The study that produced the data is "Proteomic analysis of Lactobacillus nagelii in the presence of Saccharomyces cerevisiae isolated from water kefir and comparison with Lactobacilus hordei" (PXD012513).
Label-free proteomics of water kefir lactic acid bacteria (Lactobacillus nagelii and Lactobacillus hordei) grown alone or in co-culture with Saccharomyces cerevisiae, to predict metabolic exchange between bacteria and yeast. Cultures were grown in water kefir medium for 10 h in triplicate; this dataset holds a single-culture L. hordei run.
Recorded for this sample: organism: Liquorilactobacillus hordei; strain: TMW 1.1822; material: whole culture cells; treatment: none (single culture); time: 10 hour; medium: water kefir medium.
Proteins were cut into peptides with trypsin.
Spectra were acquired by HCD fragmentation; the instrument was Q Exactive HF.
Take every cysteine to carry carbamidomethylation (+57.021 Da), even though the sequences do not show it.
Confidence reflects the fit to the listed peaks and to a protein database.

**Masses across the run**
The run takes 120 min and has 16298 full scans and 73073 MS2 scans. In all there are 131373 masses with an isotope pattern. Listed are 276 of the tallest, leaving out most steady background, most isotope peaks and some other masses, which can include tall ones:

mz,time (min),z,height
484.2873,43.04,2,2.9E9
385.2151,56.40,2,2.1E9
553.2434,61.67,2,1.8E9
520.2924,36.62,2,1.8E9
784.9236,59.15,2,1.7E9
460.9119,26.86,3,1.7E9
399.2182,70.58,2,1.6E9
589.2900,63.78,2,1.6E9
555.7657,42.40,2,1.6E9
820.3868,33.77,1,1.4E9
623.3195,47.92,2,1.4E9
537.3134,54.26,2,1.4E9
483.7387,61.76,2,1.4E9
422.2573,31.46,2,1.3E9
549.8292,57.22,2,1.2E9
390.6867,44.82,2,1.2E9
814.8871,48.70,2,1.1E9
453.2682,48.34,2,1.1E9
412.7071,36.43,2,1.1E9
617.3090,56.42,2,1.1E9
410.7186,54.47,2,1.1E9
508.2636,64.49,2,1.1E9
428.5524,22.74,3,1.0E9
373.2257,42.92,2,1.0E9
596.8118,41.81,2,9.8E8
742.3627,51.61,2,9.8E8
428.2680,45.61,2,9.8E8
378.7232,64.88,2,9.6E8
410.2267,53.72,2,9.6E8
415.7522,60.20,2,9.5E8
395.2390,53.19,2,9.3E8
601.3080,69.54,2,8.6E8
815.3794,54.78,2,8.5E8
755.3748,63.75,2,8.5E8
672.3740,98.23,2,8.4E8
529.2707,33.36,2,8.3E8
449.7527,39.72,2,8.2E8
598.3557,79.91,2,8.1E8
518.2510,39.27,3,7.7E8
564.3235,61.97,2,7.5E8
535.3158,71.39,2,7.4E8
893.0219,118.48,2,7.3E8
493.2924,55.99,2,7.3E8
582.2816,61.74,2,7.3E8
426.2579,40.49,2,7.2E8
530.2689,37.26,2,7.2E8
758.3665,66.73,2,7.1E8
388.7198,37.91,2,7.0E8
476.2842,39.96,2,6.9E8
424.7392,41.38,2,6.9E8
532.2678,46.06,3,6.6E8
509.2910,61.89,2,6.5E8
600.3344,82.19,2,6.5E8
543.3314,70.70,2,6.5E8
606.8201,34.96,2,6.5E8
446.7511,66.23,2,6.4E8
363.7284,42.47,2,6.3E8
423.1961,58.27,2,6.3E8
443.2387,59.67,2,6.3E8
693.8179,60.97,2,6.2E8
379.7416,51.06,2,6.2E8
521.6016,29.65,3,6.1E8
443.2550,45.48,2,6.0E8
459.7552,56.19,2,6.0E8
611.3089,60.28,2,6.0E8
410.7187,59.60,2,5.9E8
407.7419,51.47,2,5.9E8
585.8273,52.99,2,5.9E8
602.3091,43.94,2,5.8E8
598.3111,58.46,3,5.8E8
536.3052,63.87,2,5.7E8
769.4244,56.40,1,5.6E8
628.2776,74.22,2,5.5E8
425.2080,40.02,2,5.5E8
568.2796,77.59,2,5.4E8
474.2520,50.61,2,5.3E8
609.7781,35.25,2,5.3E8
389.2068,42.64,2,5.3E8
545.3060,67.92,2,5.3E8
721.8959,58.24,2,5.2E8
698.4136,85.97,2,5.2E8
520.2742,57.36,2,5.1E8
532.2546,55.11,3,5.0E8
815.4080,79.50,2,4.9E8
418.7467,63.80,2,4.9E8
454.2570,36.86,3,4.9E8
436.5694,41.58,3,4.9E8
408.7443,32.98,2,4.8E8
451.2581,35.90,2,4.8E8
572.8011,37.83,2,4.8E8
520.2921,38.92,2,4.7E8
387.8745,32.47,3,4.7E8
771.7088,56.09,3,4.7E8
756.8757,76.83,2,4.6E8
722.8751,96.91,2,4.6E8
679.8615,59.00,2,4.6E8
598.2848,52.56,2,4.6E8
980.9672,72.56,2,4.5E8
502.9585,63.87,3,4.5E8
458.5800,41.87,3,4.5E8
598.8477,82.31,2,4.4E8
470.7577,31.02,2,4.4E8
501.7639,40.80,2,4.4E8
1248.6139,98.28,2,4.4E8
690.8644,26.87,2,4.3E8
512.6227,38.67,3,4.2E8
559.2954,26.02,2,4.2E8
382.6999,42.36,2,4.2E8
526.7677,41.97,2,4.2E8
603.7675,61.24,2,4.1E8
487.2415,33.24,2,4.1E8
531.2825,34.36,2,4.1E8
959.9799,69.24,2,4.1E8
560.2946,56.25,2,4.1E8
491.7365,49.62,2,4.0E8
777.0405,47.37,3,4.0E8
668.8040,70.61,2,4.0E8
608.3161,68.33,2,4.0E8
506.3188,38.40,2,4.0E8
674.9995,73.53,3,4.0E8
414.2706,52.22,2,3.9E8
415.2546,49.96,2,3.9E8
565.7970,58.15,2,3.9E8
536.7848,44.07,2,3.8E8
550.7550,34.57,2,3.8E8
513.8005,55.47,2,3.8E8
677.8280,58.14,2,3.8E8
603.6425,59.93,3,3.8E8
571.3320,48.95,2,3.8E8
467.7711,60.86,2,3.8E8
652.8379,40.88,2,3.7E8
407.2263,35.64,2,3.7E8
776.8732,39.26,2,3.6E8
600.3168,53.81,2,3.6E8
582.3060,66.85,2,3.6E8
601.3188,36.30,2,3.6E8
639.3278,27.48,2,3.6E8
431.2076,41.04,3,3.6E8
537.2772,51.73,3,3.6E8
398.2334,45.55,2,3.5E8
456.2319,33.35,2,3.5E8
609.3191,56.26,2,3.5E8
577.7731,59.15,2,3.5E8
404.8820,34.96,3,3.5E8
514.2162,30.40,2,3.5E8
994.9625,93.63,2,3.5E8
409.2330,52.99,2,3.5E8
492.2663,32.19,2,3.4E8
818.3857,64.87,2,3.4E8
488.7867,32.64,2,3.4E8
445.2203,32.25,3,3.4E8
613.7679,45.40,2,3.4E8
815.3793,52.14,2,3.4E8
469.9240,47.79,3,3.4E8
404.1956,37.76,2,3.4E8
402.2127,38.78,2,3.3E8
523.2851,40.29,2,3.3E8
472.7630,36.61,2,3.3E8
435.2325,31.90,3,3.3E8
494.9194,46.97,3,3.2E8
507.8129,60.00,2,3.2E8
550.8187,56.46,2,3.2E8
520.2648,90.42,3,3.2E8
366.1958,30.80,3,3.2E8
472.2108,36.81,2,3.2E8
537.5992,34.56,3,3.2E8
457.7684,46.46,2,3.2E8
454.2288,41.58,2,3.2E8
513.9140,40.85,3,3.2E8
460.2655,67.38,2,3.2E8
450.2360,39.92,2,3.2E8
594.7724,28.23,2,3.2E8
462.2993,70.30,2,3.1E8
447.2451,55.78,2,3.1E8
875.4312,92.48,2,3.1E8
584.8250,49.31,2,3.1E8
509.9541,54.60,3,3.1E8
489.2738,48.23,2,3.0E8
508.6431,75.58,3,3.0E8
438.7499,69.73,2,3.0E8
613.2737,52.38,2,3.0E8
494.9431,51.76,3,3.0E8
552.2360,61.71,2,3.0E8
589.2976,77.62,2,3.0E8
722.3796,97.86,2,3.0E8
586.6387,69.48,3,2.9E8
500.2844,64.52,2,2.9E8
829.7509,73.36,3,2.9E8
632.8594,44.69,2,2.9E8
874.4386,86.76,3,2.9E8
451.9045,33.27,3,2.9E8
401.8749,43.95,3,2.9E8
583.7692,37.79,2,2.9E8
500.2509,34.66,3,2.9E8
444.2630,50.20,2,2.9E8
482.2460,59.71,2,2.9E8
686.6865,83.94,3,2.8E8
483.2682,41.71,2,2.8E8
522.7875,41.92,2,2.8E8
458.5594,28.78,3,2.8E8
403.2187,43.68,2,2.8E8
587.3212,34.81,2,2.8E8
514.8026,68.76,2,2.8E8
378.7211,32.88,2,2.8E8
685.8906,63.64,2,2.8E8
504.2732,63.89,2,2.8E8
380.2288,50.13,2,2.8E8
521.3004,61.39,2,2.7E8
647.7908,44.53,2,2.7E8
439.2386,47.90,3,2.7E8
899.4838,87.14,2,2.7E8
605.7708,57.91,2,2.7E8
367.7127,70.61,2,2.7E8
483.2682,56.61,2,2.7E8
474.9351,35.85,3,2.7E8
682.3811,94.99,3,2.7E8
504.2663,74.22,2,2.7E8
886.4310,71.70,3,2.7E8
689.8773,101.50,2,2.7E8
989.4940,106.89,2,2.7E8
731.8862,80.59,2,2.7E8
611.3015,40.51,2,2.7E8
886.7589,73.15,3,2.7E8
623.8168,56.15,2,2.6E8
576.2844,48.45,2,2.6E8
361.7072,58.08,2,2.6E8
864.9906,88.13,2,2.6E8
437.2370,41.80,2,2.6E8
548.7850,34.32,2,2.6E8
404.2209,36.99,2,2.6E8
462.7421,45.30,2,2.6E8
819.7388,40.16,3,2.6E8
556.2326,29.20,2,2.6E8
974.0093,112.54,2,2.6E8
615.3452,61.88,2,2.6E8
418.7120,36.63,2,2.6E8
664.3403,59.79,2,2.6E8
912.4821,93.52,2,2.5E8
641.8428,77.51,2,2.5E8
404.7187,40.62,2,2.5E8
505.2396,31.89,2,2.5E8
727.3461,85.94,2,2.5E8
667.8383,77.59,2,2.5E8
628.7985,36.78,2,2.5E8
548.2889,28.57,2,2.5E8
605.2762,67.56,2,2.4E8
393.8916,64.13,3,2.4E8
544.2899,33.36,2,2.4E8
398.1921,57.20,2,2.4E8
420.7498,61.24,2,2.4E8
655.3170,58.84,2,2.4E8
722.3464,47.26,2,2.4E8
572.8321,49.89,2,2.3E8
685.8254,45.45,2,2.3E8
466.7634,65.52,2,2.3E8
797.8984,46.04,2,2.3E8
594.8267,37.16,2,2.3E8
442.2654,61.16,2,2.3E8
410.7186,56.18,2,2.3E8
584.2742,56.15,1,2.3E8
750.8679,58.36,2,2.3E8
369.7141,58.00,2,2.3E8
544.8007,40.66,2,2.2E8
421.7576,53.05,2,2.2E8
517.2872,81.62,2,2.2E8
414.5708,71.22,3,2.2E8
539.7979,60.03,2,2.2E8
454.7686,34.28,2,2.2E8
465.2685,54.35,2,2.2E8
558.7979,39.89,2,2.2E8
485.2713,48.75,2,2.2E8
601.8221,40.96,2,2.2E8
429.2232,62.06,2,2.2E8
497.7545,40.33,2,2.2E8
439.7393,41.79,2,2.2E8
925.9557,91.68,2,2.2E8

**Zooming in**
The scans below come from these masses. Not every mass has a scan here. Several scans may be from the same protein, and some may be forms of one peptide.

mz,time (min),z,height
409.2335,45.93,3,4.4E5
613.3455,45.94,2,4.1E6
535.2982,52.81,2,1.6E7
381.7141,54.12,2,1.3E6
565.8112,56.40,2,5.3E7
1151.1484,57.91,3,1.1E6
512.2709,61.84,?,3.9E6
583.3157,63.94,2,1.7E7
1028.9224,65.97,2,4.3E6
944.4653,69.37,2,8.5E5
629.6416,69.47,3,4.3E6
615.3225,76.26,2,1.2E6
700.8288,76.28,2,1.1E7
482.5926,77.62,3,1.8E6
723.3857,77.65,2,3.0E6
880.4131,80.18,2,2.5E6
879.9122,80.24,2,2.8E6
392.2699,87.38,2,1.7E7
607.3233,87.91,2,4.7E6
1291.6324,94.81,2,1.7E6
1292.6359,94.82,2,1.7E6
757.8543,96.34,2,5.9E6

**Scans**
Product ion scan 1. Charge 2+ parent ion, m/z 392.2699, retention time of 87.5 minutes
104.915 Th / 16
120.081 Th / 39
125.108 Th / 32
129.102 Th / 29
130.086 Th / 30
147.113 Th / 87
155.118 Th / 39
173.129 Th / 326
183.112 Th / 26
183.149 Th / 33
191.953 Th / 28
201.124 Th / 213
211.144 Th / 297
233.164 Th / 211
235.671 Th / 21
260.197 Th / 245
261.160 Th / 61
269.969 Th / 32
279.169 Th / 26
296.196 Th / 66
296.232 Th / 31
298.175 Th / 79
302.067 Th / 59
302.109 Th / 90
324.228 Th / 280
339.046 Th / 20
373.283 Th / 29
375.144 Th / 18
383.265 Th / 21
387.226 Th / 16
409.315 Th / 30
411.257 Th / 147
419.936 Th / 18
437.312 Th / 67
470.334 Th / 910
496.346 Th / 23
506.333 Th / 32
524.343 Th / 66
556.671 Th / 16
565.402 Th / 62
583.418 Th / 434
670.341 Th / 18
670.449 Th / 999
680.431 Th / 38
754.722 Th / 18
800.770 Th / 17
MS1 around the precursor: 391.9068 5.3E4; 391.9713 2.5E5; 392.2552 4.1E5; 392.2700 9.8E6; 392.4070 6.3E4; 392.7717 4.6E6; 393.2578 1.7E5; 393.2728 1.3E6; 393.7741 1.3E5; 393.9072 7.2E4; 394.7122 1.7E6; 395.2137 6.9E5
Ion assignments:
y1	147.113
y2	260.197
y3	373.283
y4	470.334
y4^2	235.671
y5	583.418
y6	670.449
b2	201.124
b4	411.257
b5	524.343
y1-H2O	129.102
y1-NH3	130.086
b2-H2O	183.112
b3-H2O	296.196
b5-H2O	506.333
a2	173.129
a5	496.346
precursor-H2O^2	383.265
int(LP-CO)	183.149
int(LP)	211.144
int(SLP)	298.175
int(LPL)	324.228
int(LPLI)	437.312
Candidates:
1) LSLPLIK [0.99]
From: Sucrose-6-phosphate hydrolase (BSQ49_00770, A0A3S6QLT4, Liquorilactobacillus hordei)

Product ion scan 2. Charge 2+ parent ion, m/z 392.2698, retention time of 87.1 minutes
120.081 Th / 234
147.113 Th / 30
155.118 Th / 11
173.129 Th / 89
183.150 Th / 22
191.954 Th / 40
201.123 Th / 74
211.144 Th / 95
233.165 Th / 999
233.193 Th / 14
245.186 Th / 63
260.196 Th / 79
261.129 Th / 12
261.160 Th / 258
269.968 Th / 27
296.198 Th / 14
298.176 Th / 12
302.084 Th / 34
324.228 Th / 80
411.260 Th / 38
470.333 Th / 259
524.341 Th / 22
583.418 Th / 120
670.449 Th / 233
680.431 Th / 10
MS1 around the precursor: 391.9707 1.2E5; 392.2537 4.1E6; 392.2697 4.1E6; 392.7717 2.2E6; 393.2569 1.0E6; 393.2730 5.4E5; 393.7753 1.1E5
The same precursor as scan 1 and at about the same time. Recurring here: that scan's b2, b4, b5, y1, y2, y4, y5 and y6.
Ion assignments:
y1	147.113
y2	260.196
y4	470.333
y5	583.418
y6	670.449
b2	201.123
b4	411.260
b5	524.341
b3-H2O	296.198
a2	173.129
int(SLP)	298.176
int(LPL)	324.228
Candidates:
1) LSLPLIK [0.99]
From: Sucrose-6-phosphate hydrolase (BSQ49_00770, A0A3S6QLT4, Liquorilactobacillus hordei)

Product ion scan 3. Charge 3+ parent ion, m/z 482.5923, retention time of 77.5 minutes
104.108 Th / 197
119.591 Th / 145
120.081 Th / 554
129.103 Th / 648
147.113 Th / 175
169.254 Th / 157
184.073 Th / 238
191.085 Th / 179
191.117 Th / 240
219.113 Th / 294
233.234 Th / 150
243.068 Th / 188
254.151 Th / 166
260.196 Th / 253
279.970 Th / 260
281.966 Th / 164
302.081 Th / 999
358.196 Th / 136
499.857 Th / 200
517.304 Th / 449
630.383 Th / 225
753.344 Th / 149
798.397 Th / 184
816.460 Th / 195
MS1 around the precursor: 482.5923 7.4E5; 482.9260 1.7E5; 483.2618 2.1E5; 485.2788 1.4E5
Ion assignments:
y1	147.113
y2	260.196
y4	517.304
y5	630.383
y6	816.460
y1-H2O	129.103
Candidates:
1) EGISDKWIEQIK [0.90]
From: RNA-binding protein (BSQ49_07865, A0A3Q8CM78, Liquorilactobacillus hordei)

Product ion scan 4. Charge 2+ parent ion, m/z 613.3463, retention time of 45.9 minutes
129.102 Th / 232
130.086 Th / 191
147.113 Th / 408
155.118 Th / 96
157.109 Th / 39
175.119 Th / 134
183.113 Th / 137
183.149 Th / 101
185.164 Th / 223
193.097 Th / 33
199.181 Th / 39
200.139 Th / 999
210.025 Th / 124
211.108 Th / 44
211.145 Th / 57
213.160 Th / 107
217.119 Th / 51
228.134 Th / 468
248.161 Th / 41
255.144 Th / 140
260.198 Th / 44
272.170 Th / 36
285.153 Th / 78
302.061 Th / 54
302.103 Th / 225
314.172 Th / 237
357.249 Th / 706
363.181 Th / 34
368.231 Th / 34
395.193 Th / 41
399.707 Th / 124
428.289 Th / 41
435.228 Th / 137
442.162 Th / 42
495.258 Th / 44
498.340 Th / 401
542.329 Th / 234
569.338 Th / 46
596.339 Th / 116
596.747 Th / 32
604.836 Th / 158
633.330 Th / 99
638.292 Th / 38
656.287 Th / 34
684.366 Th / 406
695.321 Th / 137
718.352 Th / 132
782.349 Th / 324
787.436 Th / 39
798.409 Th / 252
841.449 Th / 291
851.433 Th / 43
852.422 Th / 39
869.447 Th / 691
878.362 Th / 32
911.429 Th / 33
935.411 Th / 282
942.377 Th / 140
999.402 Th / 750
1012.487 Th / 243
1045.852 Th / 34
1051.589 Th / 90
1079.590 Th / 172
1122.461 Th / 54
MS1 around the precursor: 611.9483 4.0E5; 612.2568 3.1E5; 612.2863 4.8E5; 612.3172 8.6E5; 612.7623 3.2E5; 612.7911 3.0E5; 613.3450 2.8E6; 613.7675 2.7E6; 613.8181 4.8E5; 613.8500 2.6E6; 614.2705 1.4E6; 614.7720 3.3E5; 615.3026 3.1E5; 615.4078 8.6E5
Ion assignments:
y1	147.113
y2	260.198
y3	357.249
y4	428.289
y5	542.329
b5	569.338
b6	684.366
b7	798.409
b7^2	399.707
b8	869.447
b8^2	435.228
b10	1079.590
y1-H2O	129.102
y1-NH3	130.086
y10-H2O	1051.589
b8-H2O	851.433
b8-NH3	852.422
a8	841.449
precursor-NH3^2	604.836
int(ALE)	314.172
Candidates:
1) RVALEDNAPLK [0.99]
From: Sucrose-6-phosphate hydrolase (BSQ49_00770, A0A3S6QLT4, Liquorilactobacillus hordei)

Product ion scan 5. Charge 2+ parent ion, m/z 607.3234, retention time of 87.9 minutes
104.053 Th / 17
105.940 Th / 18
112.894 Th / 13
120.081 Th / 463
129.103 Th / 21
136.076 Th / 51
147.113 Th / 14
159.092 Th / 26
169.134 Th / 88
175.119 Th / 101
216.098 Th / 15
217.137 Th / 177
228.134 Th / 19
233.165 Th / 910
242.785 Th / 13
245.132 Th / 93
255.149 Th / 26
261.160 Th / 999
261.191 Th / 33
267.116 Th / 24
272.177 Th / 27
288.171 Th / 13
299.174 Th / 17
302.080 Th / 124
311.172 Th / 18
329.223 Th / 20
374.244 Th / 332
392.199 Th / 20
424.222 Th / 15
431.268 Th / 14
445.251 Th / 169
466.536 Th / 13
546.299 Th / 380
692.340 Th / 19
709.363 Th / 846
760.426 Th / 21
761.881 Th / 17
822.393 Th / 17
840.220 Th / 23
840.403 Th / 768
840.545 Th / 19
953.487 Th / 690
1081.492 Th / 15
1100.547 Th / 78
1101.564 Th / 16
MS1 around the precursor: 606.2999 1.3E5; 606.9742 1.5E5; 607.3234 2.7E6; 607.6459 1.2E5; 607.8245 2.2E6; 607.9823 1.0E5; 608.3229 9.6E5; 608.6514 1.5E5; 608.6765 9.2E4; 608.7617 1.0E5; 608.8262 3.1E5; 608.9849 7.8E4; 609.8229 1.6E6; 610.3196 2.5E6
Ion assignments:
y1	175.119
y4	445.251
y5	546.299
y6	709.363
y7	840.403
y8	953.487
y9	1100.547
b2	261.160
b3	374.244
y6-NH3	692.340
y7-H2O	822.393
a2	233.165
int(LM-CO)	217.137
int(LM)	245.132
int(FLM)	392.199
imm. M	104.053
imm. F	120.081
imm. Y	136.076
Candidates:
1) LFLMYTGNVR [0.99]
From: Sucrose-6-phosphate hydrolase (BSQ49_00770, A0A3S6QLT4, Liquorilactobacillus hordei)

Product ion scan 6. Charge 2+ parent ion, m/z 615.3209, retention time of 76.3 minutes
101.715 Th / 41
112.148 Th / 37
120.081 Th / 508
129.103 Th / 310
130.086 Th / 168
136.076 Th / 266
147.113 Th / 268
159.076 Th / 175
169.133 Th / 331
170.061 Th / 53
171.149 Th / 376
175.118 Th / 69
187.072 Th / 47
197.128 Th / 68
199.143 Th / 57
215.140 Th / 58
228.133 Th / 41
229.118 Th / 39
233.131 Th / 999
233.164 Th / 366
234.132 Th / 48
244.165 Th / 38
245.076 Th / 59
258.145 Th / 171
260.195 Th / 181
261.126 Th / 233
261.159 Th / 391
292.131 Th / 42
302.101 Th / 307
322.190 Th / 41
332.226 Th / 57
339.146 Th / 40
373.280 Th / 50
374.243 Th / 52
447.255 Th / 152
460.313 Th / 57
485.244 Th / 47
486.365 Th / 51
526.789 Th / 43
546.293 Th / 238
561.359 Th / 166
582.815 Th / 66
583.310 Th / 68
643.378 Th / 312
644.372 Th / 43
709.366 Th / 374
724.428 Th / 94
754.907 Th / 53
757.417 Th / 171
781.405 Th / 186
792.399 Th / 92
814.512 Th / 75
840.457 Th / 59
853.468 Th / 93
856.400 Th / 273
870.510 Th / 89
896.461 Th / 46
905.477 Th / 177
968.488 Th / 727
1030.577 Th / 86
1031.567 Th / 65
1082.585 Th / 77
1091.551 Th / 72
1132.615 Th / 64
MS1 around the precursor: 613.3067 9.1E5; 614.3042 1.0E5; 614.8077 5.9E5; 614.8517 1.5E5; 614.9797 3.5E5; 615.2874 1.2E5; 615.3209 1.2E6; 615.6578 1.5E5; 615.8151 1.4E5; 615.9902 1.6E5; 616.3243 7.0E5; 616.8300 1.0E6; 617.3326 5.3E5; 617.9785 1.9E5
Relative to scan 5, this peptide measures about 16.00 Da heavier. Shared peaks include scan 5's b2, b3, y1, y5 and y6. Moved by the same mass: scan 5's y7 to 856.400.
Ion assignments:
y1	175.118
y5	546.293
y6	709.366
y7	856.400
y8^2	485.244
b2	261.159
b3	374.243
y7-CH4SO	792.399
y8-CH4SO	905.477
a2	233.164
imm. F	120.081
imm. Y	136.076
Candidates:
1) LFLM(ox)YTGNVR [0.99]
From: Sucrose-6-phosphate hydrolase (BSQ49_00770, A0A3S6QLT4, Liquorilactobacillus hordei)
Looks chimeric with: M(ox)IDEYTSLLK, charge 2, m/z 614.81; its peaks: y1 147.113, y2 260.195, b2 261.126, y3 373.280, y4 460.313, y5 561.359, y7 853.468, y8 968.488

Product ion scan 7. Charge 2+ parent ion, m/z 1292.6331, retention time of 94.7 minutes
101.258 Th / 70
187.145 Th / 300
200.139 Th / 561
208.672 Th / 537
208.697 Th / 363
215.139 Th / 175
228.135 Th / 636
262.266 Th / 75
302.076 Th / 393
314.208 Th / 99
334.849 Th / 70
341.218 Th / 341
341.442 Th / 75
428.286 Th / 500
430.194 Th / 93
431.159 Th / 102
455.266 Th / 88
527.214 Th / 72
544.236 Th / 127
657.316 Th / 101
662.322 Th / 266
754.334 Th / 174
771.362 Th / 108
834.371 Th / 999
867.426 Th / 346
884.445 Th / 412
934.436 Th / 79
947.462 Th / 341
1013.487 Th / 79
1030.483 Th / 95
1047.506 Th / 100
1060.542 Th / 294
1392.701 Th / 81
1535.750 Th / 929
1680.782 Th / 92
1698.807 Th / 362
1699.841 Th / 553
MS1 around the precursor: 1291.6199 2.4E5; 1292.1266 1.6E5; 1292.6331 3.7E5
Ion assignments:
y5	662.322
y7	834.371
y8	947.462
y9	1060.542
y13	1535.750
y14	1698.807
b2	228.135
b3	341.218
b4	455.266
b6	657.316
b7	771.362
b8	884.445
b9	1047.506
y14-H2O	1680.782
b7-NH3	754.334
b8-NH3	867.426
b9-NH3	1030.483
a2	200.139
int(INSD)	430.194
Candidates:
1) NIINSDNIYPNTYLIGDNCQLK as its M+2 isotope [0.99]
From: Sucrose-6-phosphate hydrolase (BSQ49_00770, A0A3S6QLT4, Liquorilactobacillus hordei)

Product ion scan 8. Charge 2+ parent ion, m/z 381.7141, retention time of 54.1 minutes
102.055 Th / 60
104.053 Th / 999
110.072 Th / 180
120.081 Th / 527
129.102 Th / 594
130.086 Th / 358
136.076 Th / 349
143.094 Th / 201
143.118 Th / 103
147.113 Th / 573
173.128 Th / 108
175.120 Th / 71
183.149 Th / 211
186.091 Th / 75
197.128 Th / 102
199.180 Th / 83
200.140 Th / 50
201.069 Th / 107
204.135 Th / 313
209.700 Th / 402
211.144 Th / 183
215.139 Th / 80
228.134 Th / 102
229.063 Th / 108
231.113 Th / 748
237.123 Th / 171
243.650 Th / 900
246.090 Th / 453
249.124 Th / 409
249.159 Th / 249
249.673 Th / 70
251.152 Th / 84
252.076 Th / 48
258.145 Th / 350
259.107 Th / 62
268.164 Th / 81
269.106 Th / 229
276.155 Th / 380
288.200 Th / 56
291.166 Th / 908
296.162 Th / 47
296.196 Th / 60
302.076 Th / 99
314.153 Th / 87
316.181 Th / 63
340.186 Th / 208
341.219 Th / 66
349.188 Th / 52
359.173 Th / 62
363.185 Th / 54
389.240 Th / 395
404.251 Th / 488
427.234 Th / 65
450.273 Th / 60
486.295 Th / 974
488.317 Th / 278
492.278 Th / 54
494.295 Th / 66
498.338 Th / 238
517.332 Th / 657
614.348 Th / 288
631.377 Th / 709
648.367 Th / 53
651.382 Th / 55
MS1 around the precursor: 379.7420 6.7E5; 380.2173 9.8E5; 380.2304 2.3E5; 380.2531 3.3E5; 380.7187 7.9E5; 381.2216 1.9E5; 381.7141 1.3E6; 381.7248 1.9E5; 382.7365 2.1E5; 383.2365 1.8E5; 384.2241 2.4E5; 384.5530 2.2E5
Ion assignments:
y1	147.113
y2	204.135
y3	291.166
y4	404.251
y5	517.332
y6	631.377
b2	246.090
b3	359.173
y1-H2O	129.102
y1-NH3	130.086
y6-NH3	614.348
b2-NH3	229.063
int(LSG)	258.145
int(NLL)	341.219
imm. M	104.053
Candidates:
1) MNLLSGK [0.99]
From: RNA-binding protein (BSQ49_07865, A0A3Q8CM78, Liquorilactobacillus hordei)

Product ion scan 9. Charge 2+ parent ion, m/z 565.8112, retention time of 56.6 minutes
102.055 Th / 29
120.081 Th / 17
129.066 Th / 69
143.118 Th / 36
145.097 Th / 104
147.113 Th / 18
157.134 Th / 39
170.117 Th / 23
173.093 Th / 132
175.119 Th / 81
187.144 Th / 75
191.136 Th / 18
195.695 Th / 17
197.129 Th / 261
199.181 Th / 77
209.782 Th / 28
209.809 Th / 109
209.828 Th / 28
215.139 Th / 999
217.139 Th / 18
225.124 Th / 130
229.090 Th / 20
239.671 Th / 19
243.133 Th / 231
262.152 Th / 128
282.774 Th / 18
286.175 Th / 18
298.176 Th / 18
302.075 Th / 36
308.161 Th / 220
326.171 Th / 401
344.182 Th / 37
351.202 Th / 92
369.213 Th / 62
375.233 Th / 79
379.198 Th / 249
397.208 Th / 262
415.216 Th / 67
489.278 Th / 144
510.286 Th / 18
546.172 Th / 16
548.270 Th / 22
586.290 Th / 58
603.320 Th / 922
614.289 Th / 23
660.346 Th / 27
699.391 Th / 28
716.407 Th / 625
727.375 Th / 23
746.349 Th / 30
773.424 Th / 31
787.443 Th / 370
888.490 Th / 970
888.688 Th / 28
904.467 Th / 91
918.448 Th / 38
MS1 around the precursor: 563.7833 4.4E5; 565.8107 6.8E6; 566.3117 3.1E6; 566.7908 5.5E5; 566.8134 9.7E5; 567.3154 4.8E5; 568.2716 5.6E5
Ion assignments:
y1	175.119
y2	262.152
y3	375.233
y4	489.278
y5	603.320
y6	716.407
y7	787.443
y8	888.490
b2	243.133
b3	344.182
b4	415.216
y5-NH3	586.290
b2-H2O	225.124
b3-H2O	326.171
b4-H2O	397.208
b5-H2O	510.286
a1	102.055
a2	215.139
int(TA-CO)	145.097
int(TA)	173.093
int(ITA)	286.175
Candidates:
1) EITAINNLSR [0.99]
From: 2,5-diketo-D-gluconic acid reductase (BSQ49_00090, A0A3S6QLN6, Liquorilactobacillus hordei)

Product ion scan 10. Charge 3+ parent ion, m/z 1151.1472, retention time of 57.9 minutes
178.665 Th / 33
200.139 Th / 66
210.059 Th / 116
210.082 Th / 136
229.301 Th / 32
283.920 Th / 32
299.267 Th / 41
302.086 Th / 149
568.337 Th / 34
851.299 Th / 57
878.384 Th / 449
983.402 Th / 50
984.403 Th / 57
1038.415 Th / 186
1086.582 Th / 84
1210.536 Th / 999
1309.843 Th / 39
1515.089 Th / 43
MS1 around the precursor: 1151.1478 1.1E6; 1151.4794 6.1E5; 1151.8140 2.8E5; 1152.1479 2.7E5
Ion assignments: no assignments
Candidates: unidentified

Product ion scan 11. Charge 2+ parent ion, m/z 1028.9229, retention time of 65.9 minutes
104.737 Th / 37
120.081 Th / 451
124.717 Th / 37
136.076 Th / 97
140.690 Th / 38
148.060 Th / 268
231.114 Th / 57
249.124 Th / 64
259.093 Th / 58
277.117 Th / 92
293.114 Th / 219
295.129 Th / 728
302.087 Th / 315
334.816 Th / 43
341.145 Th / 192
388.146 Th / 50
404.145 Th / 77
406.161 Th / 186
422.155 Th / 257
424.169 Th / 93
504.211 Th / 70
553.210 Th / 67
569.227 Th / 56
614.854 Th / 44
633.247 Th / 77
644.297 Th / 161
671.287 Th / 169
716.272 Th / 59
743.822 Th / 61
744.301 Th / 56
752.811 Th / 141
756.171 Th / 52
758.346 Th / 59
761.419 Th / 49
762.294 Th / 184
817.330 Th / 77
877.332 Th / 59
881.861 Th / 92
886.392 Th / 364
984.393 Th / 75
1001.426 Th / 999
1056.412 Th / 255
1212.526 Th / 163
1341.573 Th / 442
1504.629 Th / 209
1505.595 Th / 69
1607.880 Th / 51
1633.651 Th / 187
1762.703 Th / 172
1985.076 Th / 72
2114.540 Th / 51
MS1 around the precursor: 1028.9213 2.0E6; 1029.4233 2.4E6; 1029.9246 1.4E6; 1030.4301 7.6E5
Ion assignments:
y1	148.060
y2	295.129
y3	424.169
y4	553.210
y5	716.272
y8	1056.412
b6	644.297
b7	758.346
b8	886.392
b9	1001.426
b11	1212.526
b12	1341.573
b12^2	671.287
b13	1504.629
b13^2	752.811
b14	1633.651
b14^2	817.330
b15	1762.703
b15^2	881.861
y2-H2O	277.117
y3-H2O	406.161
b9-NH3	984.393
b13-H2O^2	743.822
b13-NH3^2	744.301
int(EE)	259.093
int(EY)	293.114
int(QDP)	341.145
int(EYE-H2O)	404.145
int(EYE)	422.155
int(PNEY)	504.211
int(PNEYE)	633.247
int(PNEYEE)	762.294
imm. F	120.081
imm. Y	136.076
Candidates:
1) SDGRIDNQDPNEYEEFE [0.99]
From: 2,5-diketo-D-gluconic acid reductase (BSQ49_00090, A0A3S6QLN6, Liquorilactobacillus hordei)

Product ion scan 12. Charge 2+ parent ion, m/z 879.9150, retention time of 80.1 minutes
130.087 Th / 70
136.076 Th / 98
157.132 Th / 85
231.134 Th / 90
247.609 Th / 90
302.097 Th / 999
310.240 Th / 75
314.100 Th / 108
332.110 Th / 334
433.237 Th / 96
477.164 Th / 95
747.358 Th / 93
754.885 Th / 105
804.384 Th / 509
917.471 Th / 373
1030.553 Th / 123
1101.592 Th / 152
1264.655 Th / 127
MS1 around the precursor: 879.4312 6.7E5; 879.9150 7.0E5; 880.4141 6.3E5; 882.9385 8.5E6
Ion assignments:
y4	433.237
y7	747.358
y8	804.384
y9	917.471
y10	1030.553
y11	1101.592
y12	1264.655
b3	332.110
y1-NH3	130.087
y2-NH3	231.134
b3-H2O	314.100
b4-H2O	477.164
imm. Y	136.076
Candidates:
1) DDTYYALLGAQDANTK [0.99]
From: Sucrose-6-phosphate hydrolase (BSQ49_00770, A0A3S6QLT4, Liquorilactobacillus hordei)

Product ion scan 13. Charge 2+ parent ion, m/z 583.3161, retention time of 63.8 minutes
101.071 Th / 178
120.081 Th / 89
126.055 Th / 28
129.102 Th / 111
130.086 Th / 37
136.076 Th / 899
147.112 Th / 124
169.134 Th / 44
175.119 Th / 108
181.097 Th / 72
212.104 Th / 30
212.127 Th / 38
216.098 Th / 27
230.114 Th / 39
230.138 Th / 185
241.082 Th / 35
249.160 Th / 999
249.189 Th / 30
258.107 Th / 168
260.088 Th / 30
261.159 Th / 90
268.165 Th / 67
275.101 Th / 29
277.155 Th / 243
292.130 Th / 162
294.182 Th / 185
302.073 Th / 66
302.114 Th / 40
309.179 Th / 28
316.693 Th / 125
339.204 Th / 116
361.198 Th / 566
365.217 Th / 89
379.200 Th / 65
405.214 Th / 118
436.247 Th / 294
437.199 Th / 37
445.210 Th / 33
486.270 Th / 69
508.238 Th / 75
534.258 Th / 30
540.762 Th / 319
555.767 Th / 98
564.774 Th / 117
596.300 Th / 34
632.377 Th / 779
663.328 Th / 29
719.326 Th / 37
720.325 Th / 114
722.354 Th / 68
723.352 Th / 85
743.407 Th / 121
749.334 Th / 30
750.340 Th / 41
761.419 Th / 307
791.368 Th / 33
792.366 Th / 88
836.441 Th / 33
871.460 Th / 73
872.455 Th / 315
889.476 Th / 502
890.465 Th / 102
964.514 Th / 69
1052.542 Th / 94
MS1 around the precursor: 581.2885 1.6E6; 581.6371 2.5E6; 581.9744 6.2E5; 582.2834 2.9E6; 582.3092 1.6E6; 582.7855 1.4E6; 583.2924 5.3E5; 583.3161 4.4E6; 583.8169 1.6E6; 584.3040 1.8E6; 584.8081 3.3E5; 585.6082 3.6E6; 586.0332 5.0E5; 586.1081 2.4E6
Ion assignments:
y1	147.112
y2	294.182
y3	365.217
y5^2	268.165
y6	632.377
y6^2	316.693
y7	761.419
y8	889.476
y9	1052.542
b2	277.155
b3	405.214
b4	534.258
b8	872.455
y1-H2O	129.102
y1-NH3	130.086
y7-H2O	743.407
y8-H2O	871.460
a2	249.160
int(QE-CO)	230.114
int(QE)	258.107
int(YQ)	292.130
int(PVAA)	339.204
int(PVAAF)	486.270
imm. Q	101.071
imm. F	120.081
imm. Y	136.076
Candidates:
1) LYQEPVAAFK [0.99]
From: Sucrose-6-phosphate hydrolase (BSQ49_00770, A0A3S6QLT4, Liquorilactobacillus hordei)

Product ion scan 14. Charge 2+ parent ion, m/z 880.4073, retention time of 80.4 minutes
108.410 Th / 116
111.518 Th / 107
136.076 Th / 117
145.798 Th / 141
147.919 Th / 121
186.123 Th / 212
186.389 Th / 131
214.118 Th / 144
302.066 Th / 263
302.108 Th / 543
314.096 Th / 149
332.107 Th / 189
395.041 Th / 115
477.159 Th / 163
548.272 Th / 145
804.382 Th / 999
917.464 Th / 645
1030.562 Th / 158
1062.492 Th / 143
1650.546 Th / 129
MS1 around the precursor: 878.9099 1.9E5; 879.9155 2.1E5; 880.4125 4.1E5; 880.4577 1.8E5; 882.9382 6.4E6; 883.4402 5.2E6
Ion assignments:
y8	804.382
y9	917.464
b3	332.107
b3-H2O	314.096
b4-H2O	477.159
imm. Y	136.076
Candidates:
1) DDTYYALLGAQDANTK as its M+1 isotope [0.90]
From: Sucrose-6-phosphate hydrolase (BSQ49_00770, A0A3S6QLT4, Liquorilactobacillus hordei)

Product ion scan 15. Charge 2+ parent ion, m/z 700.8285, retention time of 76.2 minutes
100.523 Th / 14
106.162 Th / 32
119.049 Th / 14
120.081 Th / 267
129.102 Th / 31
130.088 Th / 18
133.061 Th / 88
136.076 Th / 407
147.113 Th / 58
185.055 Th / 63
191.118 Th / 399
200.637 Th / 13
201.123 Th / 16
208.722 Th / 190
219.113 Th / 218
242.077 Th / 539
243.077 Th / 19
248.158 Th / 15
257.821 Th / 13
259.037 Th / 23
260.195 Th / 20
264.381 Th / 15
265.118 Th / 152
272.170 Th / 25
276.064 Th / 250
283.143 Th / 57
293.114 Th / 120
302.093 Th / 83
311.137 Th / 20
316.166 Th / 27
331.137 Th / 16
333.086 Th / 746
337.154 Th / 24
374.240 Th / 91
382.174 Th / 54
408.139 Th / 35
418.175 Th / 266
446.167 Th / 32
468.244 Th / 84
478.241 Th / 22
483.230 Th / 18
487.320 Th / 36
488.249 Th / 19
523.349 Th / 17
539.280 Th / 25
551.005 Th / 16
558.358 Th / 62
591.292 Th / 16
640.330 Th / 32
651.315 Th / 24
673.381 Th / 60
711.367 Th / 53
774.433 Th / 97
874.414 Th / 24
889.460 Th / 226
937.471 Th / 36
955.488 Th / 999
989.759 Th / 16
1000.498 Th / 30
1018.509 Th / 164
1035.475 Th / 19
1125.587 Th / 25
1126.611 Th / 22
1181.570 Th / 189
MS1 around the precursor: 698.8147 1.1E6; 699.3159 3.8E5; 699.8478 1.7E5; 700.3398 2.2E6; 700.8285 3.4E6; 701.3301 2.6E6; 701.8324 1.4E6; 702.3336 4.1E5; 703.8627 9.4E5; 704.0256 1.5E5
Ion assignments:
y1	147.113
y2	248.158
y4	468.244
y5	539.280
y6	640.330
y7	711.367
y9	955.488
y9^2	478.241
y11	1125.587
b2	276.064
b3	333.086
b4	446.167
y1-H2O	129.102
y1-NH3	130.088
y9-H2O	937.471
a4	418.175
int(FA-CO)	191.118
int(FA)	219.113
int(PFA)	316.166
int(PFATA)	488.249
int(PFATAY)	651.315
imm. F	120.081
imm. Y	136.076
Candidates:
1) DCGIPFATAYGTK [0.99]
From: Sucrose-6-phosphate hydrolase (BSQ49_00770, A0A3S6QLT4, Liquorilactobacillus hordei)

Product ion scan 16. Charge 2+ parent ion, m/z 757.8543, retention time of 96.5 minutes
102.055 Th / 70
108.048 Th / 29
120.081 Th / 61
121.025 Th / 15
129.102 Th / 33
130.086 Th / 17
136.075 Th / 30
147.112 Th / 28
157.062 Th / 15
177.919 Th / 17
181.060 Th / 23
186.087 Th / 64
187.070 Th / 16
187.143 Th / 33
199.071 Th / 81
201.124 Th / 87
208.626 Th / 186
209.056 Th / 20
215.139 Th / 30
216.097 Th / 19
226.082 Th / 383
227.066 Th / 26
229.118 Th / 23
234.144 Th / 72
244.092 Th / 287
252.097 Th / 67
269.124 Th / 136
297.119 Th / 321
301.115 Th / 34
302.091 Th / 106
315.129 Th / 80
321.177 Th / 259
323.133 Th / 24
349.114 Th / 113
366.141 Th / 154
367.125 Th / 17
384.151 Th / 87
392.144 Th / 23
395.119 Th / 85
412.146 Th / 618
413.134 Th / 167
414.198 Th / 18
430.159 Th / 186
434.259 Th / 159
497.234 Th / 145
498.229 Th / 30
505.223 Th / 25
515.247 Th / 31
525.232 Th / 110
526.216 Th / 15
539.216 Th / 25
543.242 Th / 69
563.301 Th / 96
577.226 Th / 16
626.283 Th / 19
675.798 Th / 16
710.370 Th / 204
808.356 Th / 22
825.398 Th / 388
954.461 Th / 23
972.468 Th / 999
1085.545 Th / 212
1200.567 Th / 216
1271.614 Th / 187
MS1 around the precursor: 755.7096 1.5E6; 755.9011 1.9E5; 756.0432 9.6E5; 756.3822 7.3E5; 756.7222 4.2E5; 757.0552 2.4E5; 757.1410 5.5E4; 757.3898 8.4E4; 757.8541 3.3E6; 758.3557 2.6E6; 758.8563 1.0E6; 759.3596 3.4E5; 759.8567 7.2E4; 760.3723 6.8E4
Ion assignments:
y1	147.112
y2	234.144
y3	321.177
y4	434.259
y5	563.301
y6	710.370
y7	825.398
y8	972.468
y9	1085.545
y10	1200.567
y11	1271.614
b2	244.092
b3	315.129
b4	430.159
b5	543.242
y1-H2O	129.102
y1-NH3	130.086
y8-H2O	954.461
b2-H2O	226.082
b2-NH3	227.066
b3-H2O	297.119
b4-H2O	412.146
b4-NH3	413.134
b5-H2O	525.232
b5-NH3	526.216
a1	102.055
a2	216.097
a5	515.247
int(NA)	186.087
int(AD)	187.070
int(LS)	201.124
int(DI)	229.118
int(NAD)	301.115
int(DFE)	392.144
int(NADI)	414.198
int(FDFE)	539.216
imm. F	120.081
Candidates:
1) ENADIFDFELSSK [0.99]
From: 2,5-diketo-D-gluconic acid reductase (BSQ49_00090, A0A3S6QLN6, Liquorilactobacillus hordei)

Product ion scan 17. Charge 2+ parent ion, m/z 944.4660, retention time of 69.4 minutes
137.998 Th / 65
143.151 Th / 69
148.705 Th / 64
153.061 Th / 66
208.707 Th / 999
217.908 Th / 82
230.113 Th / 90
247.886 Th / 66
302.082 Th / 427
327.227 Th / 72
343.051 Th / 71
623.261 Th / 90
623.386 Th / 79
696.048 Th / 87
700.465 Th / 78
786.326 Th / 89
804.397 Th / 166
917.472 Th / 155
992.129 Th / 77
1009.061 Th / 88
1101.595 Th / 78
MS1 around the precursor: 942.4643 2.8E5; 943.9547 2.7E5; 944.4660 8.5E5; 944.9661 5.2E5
Ion assignments:
y8	804.397
y9	917.472
y11	1101.595
b5	623.261
b6	786.326
Candidates:
1) KDDTYYALLGAQDANTK as its M+1 isotope [0.90]
From: Sucrose-6-phosphate hydrolase (BSQ49_00770, A0A3S6QLT4, Liquorilactobacillus hordei)

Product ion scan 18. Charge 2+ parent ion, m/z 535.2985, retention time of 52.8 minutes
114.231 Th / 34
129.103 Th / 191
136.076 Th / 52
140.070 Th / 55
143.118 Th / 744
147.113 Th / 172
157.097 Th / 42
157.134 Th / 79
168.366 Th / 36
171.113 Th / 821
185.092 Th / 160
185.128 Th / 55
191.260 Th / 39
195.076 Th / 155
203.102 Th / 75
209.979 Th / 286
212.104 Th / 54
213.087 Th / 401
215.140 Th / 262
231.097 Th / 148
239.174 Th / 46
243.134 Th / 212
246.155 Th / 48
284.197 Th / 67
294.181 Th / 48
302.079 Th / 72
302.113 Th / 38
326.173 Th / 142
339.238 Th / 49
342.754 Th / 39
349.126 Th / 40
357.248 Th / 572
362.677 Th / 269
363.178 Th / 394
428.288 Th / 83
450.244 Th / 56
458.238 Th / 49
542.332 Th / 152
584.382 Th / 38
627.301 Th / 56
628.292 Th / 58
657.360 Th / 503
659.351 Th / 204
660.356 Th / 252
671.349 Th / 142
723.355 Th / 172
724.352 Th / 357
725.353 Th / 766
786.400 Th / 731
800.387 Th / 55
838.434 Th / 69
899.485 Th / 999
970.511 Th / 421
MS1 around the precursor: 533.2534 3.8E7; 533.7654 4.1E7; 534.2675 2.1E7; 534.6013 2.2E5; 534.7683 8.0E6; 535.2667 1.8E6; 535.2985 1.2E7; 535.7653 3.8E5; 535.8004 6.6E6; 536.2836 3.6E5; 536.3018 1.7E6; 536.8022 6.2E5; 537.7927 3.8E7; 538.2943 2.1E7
Relative to scan 4, this peptide measures about 156.10 Da lighter. Recurring here: scan 4's y1, y3, y4 and y5.
Ion assignments:
y1	147.113
y3	357.248
y4	428.288
y5	542.332
y6	657.360
y7	786.400
y8	899.485
y8^2	450.244
y9	970.511
b2	171.113
b3	284.197
y1-H2O	129.103
y3-H2O	339.238
a2	143.118
int(AL-CO)	157.134
int(AL)	185.128
int(LE-CO)	215.140
int(LE)	243.134
Candidates:
1) VALEDNAPLK [0.99]
From: Sucrose-6-phosphate hydrolase (BSQ49_00770, A0A3S6QLT4, Liquorilactobacillus hordei)

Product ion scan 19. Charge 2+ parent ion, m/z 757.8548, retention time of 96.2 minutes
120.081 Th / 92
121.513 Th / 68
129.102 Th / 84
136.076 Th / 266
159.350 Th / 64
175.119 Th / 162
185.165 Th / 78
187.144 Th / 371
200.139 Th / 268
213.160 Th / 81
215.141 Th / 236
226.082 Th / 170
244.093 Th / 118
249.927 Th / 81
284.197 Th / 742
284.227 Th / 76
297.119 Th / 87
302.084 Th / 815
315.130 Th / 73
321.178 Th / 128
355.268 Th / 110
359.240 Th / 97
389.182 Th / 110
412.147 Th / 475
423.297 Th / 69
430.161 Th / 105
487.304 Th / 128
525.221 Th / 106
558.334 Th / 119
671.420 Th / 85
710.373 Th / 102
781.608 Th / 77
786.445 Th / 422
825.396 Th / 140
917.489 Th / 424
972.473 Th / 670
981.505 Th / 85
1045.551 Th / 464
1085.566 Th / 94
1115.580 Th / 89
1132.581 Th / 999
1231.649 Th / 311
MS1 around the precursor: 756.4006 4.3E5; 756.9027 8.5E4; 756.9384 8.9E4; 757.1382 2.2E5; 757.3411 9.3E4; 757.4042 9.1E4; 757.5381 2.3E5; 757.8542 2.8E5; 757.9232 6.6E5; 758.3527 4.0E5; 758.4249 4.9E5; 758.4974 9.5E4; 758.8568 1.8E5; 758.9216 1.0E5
The same precursor as scan 16 and at about the same time. Recurring here: scan 16's b2, b3, b4, y3, y6, y7, y8 and y9.
Ion assignments:
y3	321.178
y6	710.373
y7	825.396
y8	972.473
y9	1085.566
b2	244.093
b3	315.130
b4	430.161
y1-H2O	129.102
b2-H2O	226.082
b3-H2O	297.119
b4-H2O	412.147
b5-H2O	525.221
imm. F	120.081
Candidates:
1) ENADIFDFELSSK [0.99]
From: 2,5-diketo-D-gluconic acid reductase (BSQ49_00090, A0A3S6QLN6, Liquorilactobacillus hordei)
Looks chimeric with: LGIVSQMDLAQAIR, charge 2, m/z 757.92; its peaks: y1 175.119, b3 284.197, y3 359.240, y4 487.304, y5 558.334, y6 671.420, y7 786.445, y8 917.489, y9 1045.551, y10 1132.581, y11 1231.649

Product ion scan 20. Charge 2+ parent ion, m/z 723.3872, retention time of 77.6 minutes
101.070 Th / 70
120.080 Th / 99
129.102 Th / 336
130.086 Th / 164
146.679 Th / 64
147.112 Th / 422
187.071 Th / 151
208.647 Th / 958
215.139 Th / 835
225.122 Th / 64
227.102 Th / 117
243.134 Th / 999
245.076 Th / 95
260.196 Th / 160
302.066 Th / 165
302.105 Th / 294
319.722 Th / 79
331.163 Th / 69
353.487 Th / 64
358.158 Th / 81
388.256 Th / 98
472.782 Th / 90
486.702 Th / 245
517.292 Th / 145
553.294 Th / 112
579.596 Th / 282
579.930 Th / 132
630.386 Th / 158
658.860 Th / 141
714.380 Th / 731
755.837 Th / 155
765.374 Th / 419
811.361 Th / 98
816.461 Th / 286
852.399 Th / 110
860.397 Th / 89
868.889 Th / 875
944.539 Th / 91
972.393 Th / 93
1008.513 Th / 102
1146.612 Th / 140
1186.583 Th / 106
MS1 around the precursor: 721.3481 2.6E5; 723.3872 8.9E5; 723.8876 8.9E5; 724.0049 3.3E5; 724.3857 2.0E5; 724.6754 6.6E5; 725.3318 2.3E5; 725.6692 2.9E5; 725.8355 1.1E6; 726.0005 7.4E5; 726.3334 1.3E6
The same neutral mass as scan 3, in a different charge state and at about the same time. The peaks in common include that scan's y1, y2, y4, y5 and y6.
Ion assignments:
y1	147.112
y2	260.196
y3	388.256
y4	517.292
y5	630.386
y6	816.461
y7^2	472.782
y9	1146.612
y11^2	658.860
b2	187.071
b10	1186.583
y1-H2O	129.102
y1-NH3	130.086
precursor-H2O^2	714.380
int(SDK)	331.163
imm. Q	101.070
Candidates:
1) EGISDKWIEQIK [0.99]
From: RNA-binding protein (BSQ49_07865, A0A3Q8CM78, Liquorilactobacillus hordei)

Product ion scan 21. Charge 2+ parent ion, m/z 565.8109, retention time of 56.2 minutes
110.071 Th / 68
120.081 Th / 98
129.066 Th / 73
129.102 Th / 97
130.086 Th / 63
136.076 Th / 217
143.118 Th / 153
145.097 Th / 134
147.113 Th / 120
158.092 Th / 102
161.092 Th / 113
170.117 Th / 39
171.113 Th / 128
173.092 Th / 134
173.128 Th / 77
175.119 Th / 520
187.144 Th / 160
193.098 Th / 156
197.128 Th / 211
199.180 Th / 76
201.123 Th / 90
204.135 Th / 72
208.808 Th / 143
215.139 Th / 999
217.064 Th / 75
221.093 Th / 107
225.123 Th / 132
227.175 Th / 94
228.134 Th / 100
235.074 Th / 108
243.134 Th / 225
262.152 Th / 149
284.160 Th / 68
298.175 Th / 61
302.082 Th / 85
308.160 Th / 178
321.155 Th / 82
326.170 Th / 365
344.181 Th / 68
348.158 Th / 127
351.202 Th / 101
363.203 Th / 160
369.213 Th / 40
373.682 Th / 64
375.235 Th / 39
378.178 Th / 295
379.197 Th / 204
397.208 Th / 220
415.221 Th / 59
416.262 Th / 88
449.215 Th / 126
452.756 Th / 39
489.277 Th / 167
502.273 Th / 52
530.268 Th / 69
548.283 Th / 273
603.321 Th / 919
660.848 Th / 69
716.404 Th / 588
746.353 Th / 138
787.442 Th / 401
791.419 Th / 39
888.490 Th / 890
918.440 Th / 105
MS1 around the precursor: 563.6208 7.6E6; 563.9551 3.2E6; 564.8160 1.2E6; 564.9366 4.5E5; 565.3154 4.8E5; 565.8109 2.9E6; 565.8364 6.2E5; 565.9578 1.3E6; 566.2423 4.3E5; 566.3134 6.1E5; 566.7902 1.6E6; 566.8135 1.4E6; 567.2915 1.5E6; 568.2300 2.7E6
The same precursor as scan 9 and at about the same time. Shared peaks include scan 9's y1, y2, y3, y4, y5, y6, y7 and y8.
Ion assignments:
y1	175.119
y2	262.152
y3	375.235
y4	489.277
y5	603.321
y6	716.404
y7	787.442
y8	888.490
b2	243.134
b3	344.181
b4	415.221
y1-NH3	158.092
b2-H2O	225.123
b3-H2O	326.170
b4-H2O	397.208
a2	215.139
int(TA-CO)	145.097
int(TA)	173.092
int(LS-CO)	173.128
int(LS)	201.123
int(IN)	228.134
Candidates:
1) EITAINNLSR [0.99]
From: 2,5-diketo-D-gluconic acid reductase (BSQ49_00090, A0A3S6QLN6, Liquorilactobacillus hordei)

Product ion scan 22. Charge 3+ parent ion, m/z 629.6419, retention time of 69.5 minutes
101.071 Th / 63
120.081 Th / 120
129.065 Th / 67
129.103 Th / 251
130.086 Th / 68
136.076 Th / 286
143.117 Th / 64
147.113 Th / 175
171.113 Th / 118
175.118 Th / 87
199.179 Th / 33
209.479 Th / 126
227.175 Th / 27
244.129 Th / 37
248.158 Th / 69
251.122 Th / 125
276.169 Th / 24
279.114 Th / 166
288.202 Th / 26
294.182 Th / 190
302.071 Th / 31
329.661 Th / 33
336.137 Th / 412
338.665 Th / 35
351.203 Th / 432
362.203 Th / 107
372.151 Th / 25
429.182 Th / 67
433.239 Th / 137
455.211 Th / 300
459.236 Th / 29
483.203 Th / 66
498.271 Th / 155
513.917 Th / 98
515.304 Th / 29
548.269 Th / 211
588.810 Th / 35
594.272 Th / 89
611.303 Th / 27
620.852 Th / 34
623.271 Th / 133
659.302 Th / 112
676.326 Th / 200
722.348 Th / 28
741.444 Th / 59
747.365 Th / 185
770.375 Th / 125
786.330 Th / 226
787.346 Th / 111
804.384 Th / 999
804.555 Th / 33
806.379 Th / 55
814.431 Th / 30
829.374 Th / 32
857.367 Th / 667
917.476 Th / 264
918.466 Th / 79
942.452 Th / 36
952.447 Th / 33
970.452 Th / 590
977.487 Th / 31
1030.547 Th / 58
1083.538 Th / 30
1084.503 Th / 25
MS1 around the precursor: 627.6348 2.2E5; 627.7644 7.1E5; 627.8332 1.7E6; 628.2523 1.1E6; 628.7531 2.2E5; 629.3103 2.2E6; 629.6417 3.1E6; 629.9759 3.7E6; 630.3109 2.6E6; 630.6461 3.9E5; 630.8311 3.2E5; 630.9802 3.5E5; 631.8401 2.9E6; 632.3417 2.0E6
Against scan 12, the neutral mass is about 128.09 Da heavier. Recurring here: that scan's y4, y7, y8, y9 and y10.
Ion assignments:
y1	147.113
y2	248.158
y3	362.203
y4	433.239
y5	548.269
y6	676.326
y6^2	338.665
y7	747.365
y8	804.384
y9	917.476
y9^2	459.236
y10	1030.547
b2	244.129
b5	623.271
b6	786.330
b7	857.367
b7^2	429.182
b8	970.452
b9	1083.538
y1-H2O	129.103
y1-NH3	130.086
y6-NH3	659.302
y6-H2O^2	329.661
y8-NH3	787.346
b8-H2O	952.447
a7	829.374
a8	942.452
int(GA)	129.065
int(LG-CO)	143.117
int(LG)	171.113
int(LL-CO)	199.179
int(LL)	227.175
int(GAQD)	372.151
imm. Q	101.071
imm. Y	136.076
Candidates:
1) KDDTYYALLGAQDANTK [0.99]
From: Sucrose-6-phosphate hydrolase (BSQ49_00770, A0A3S6QLT4, Liquorilactobacillus hordei)

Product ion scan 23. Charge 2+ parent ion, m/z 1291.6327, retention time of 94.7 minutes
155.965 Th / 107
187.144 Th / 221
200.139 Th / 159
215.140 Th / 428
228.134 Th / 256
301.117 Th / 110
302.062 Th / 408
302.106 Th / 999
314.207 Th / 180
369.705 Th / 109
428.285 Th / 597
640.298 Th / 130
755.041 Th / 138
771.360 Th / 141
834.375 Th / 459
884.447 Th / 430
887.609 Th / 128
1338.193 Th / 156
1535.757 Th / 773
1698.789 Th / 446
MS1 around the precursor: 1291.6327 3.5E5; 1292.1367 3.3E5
Ion assignments:
y7	834.375
y13	1535.757
y14	1698.789
b2	228.134
b7	771.360
b8	884.447
b6-NH3	640.298
a2	200.139
Candidates:
1) NIINSDNIYPNTYLIGDNCQLK [0.60]
From: Sucrose-6-phosphate hydrolase (BSQ49_00770, A0A3S6QLT4, Liquorilactobacillus hordei), if the peptide is right

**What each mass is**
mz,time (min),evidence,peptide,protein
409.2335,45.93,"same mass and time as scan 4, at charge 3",RVALEDNAPLK,Sucrose-6-phosphate hydrolase (A0A3S6QLT4)
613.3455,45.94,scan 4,RVALEDNAPLK,Sucrose-6-phosphate hydrolase (A0A3S6QLT4)
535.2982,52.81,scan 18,VALEDNAPLK,Sucrose-6-phosphate hydrolase (A0A3S6QLT4)
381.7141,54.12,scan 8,MNLLSGK,RNA-binding protein (A0A3Q8CM78)
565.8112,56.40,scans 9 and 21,EITAINNLSR,"2,5-diketo-D-gluconic acid reductase (A0A3S6QLN6)"
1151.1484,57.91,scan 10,unlabelled,-
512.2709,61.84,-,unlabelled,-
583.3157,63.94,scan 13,LYQEPVAAFK,Sucrose-6-phosphate hydrolase (A0A3S6QLT4)
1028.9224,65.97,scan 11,SDGRIDNQDPNEYEEFE,"2,5-diketo-D-gluconic acid reductase (A0A3S6QLN6)"
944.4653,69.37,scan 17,KDDTYYALLGAQDANTK as its M+1 isotope,Sucrose-6-phosphate hydrolase (A0A3S6QLT4)
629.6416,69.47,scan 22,KDDTYYALLGAQDANTK,Sucrose-6-phosphate hydrolase (A0A3S6QLT4)
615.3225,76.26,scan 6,LFLM(ox)YTGNVR,Sucrose-6-phosphate hydrolase (A0A3S6QLT4)
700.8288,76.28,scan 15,DCGIPFATAYGTK,Sucrose-6-phosphate hydrolase (A0A3S6QLT4)
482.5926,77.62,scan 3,EGISDKWIEQIK,RNA-binding protein (A0A3Q8CM78)
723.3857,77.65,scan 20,EGISDKWIEQIK,RNA-binding protein (A0A3Q8CM78)
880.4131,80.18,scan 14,DDTYYALLGAQDANTK as its M+1 isotope,Sucrose-6-phosphate hydrolase (A0A3S6QLT4)
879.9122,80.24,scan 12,DDTYYALLGAQDANTK,Sucrose-6-phosphate hydrolase (A0A3S6QLT4)
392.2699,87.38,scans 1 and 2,LSLPLIK,Sucrose-6-phosphate hydrolase (A0A3S6QLT4)
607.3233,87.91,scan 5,LFLMYTGNVR,Sucrose-6-phosphate hydrolase (A0A3S6QLT4)
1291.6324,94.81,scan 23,NIINSDNIYPNTYLIGDNCQLK (uncertain),"Sucrose-6-phosphate hydrolase (A0A3S6QLT4), if the peptide is right"
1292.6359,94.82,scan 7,NIINSDNIYPNTYLIGDNCQLK as its M+2 isotope,Sucrose-6-phosphate hydrolase (A0A3S6QLT4)
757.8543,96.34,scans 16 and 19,ENADIFDFELSSK,"2,5-diketo-D-gluconic acid reductase (A0A3S6QLN6)"

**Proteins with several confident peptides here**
- Scans 1, 2, 4, 5, 6, 7, 12, 13, 14, 15, 17, 18 and 22: 9 peptides of Sucrose-6-phosphate hydrolase (BSQ49_00770, A0A3S6QLT4, Liquorilactobacillus hordei). These scans cover residues 117-126, 150-156, 173-189, 245-266, 335-344, 416-428 and 430-440 of its 496 residues. Scan 23 may belong here too.
- Scans 3, 8 and 20: 2 peptides of RNA-binding protein (BSQ49_07865, A0A3Q8CM78, Liquorilactobacillus hordei). These scans cover residues 1-7 and 28-39 of its 104 residues.
- Scans 9, 11, 16, 19 and 21: 3 peptides of 2,5-diketo-D-gluconic acid reductase (BSQ49_00090, A0A3S6QLN6, Liquorilactobacillus hordei). These scans cover residues 240-279 of its 279 residues.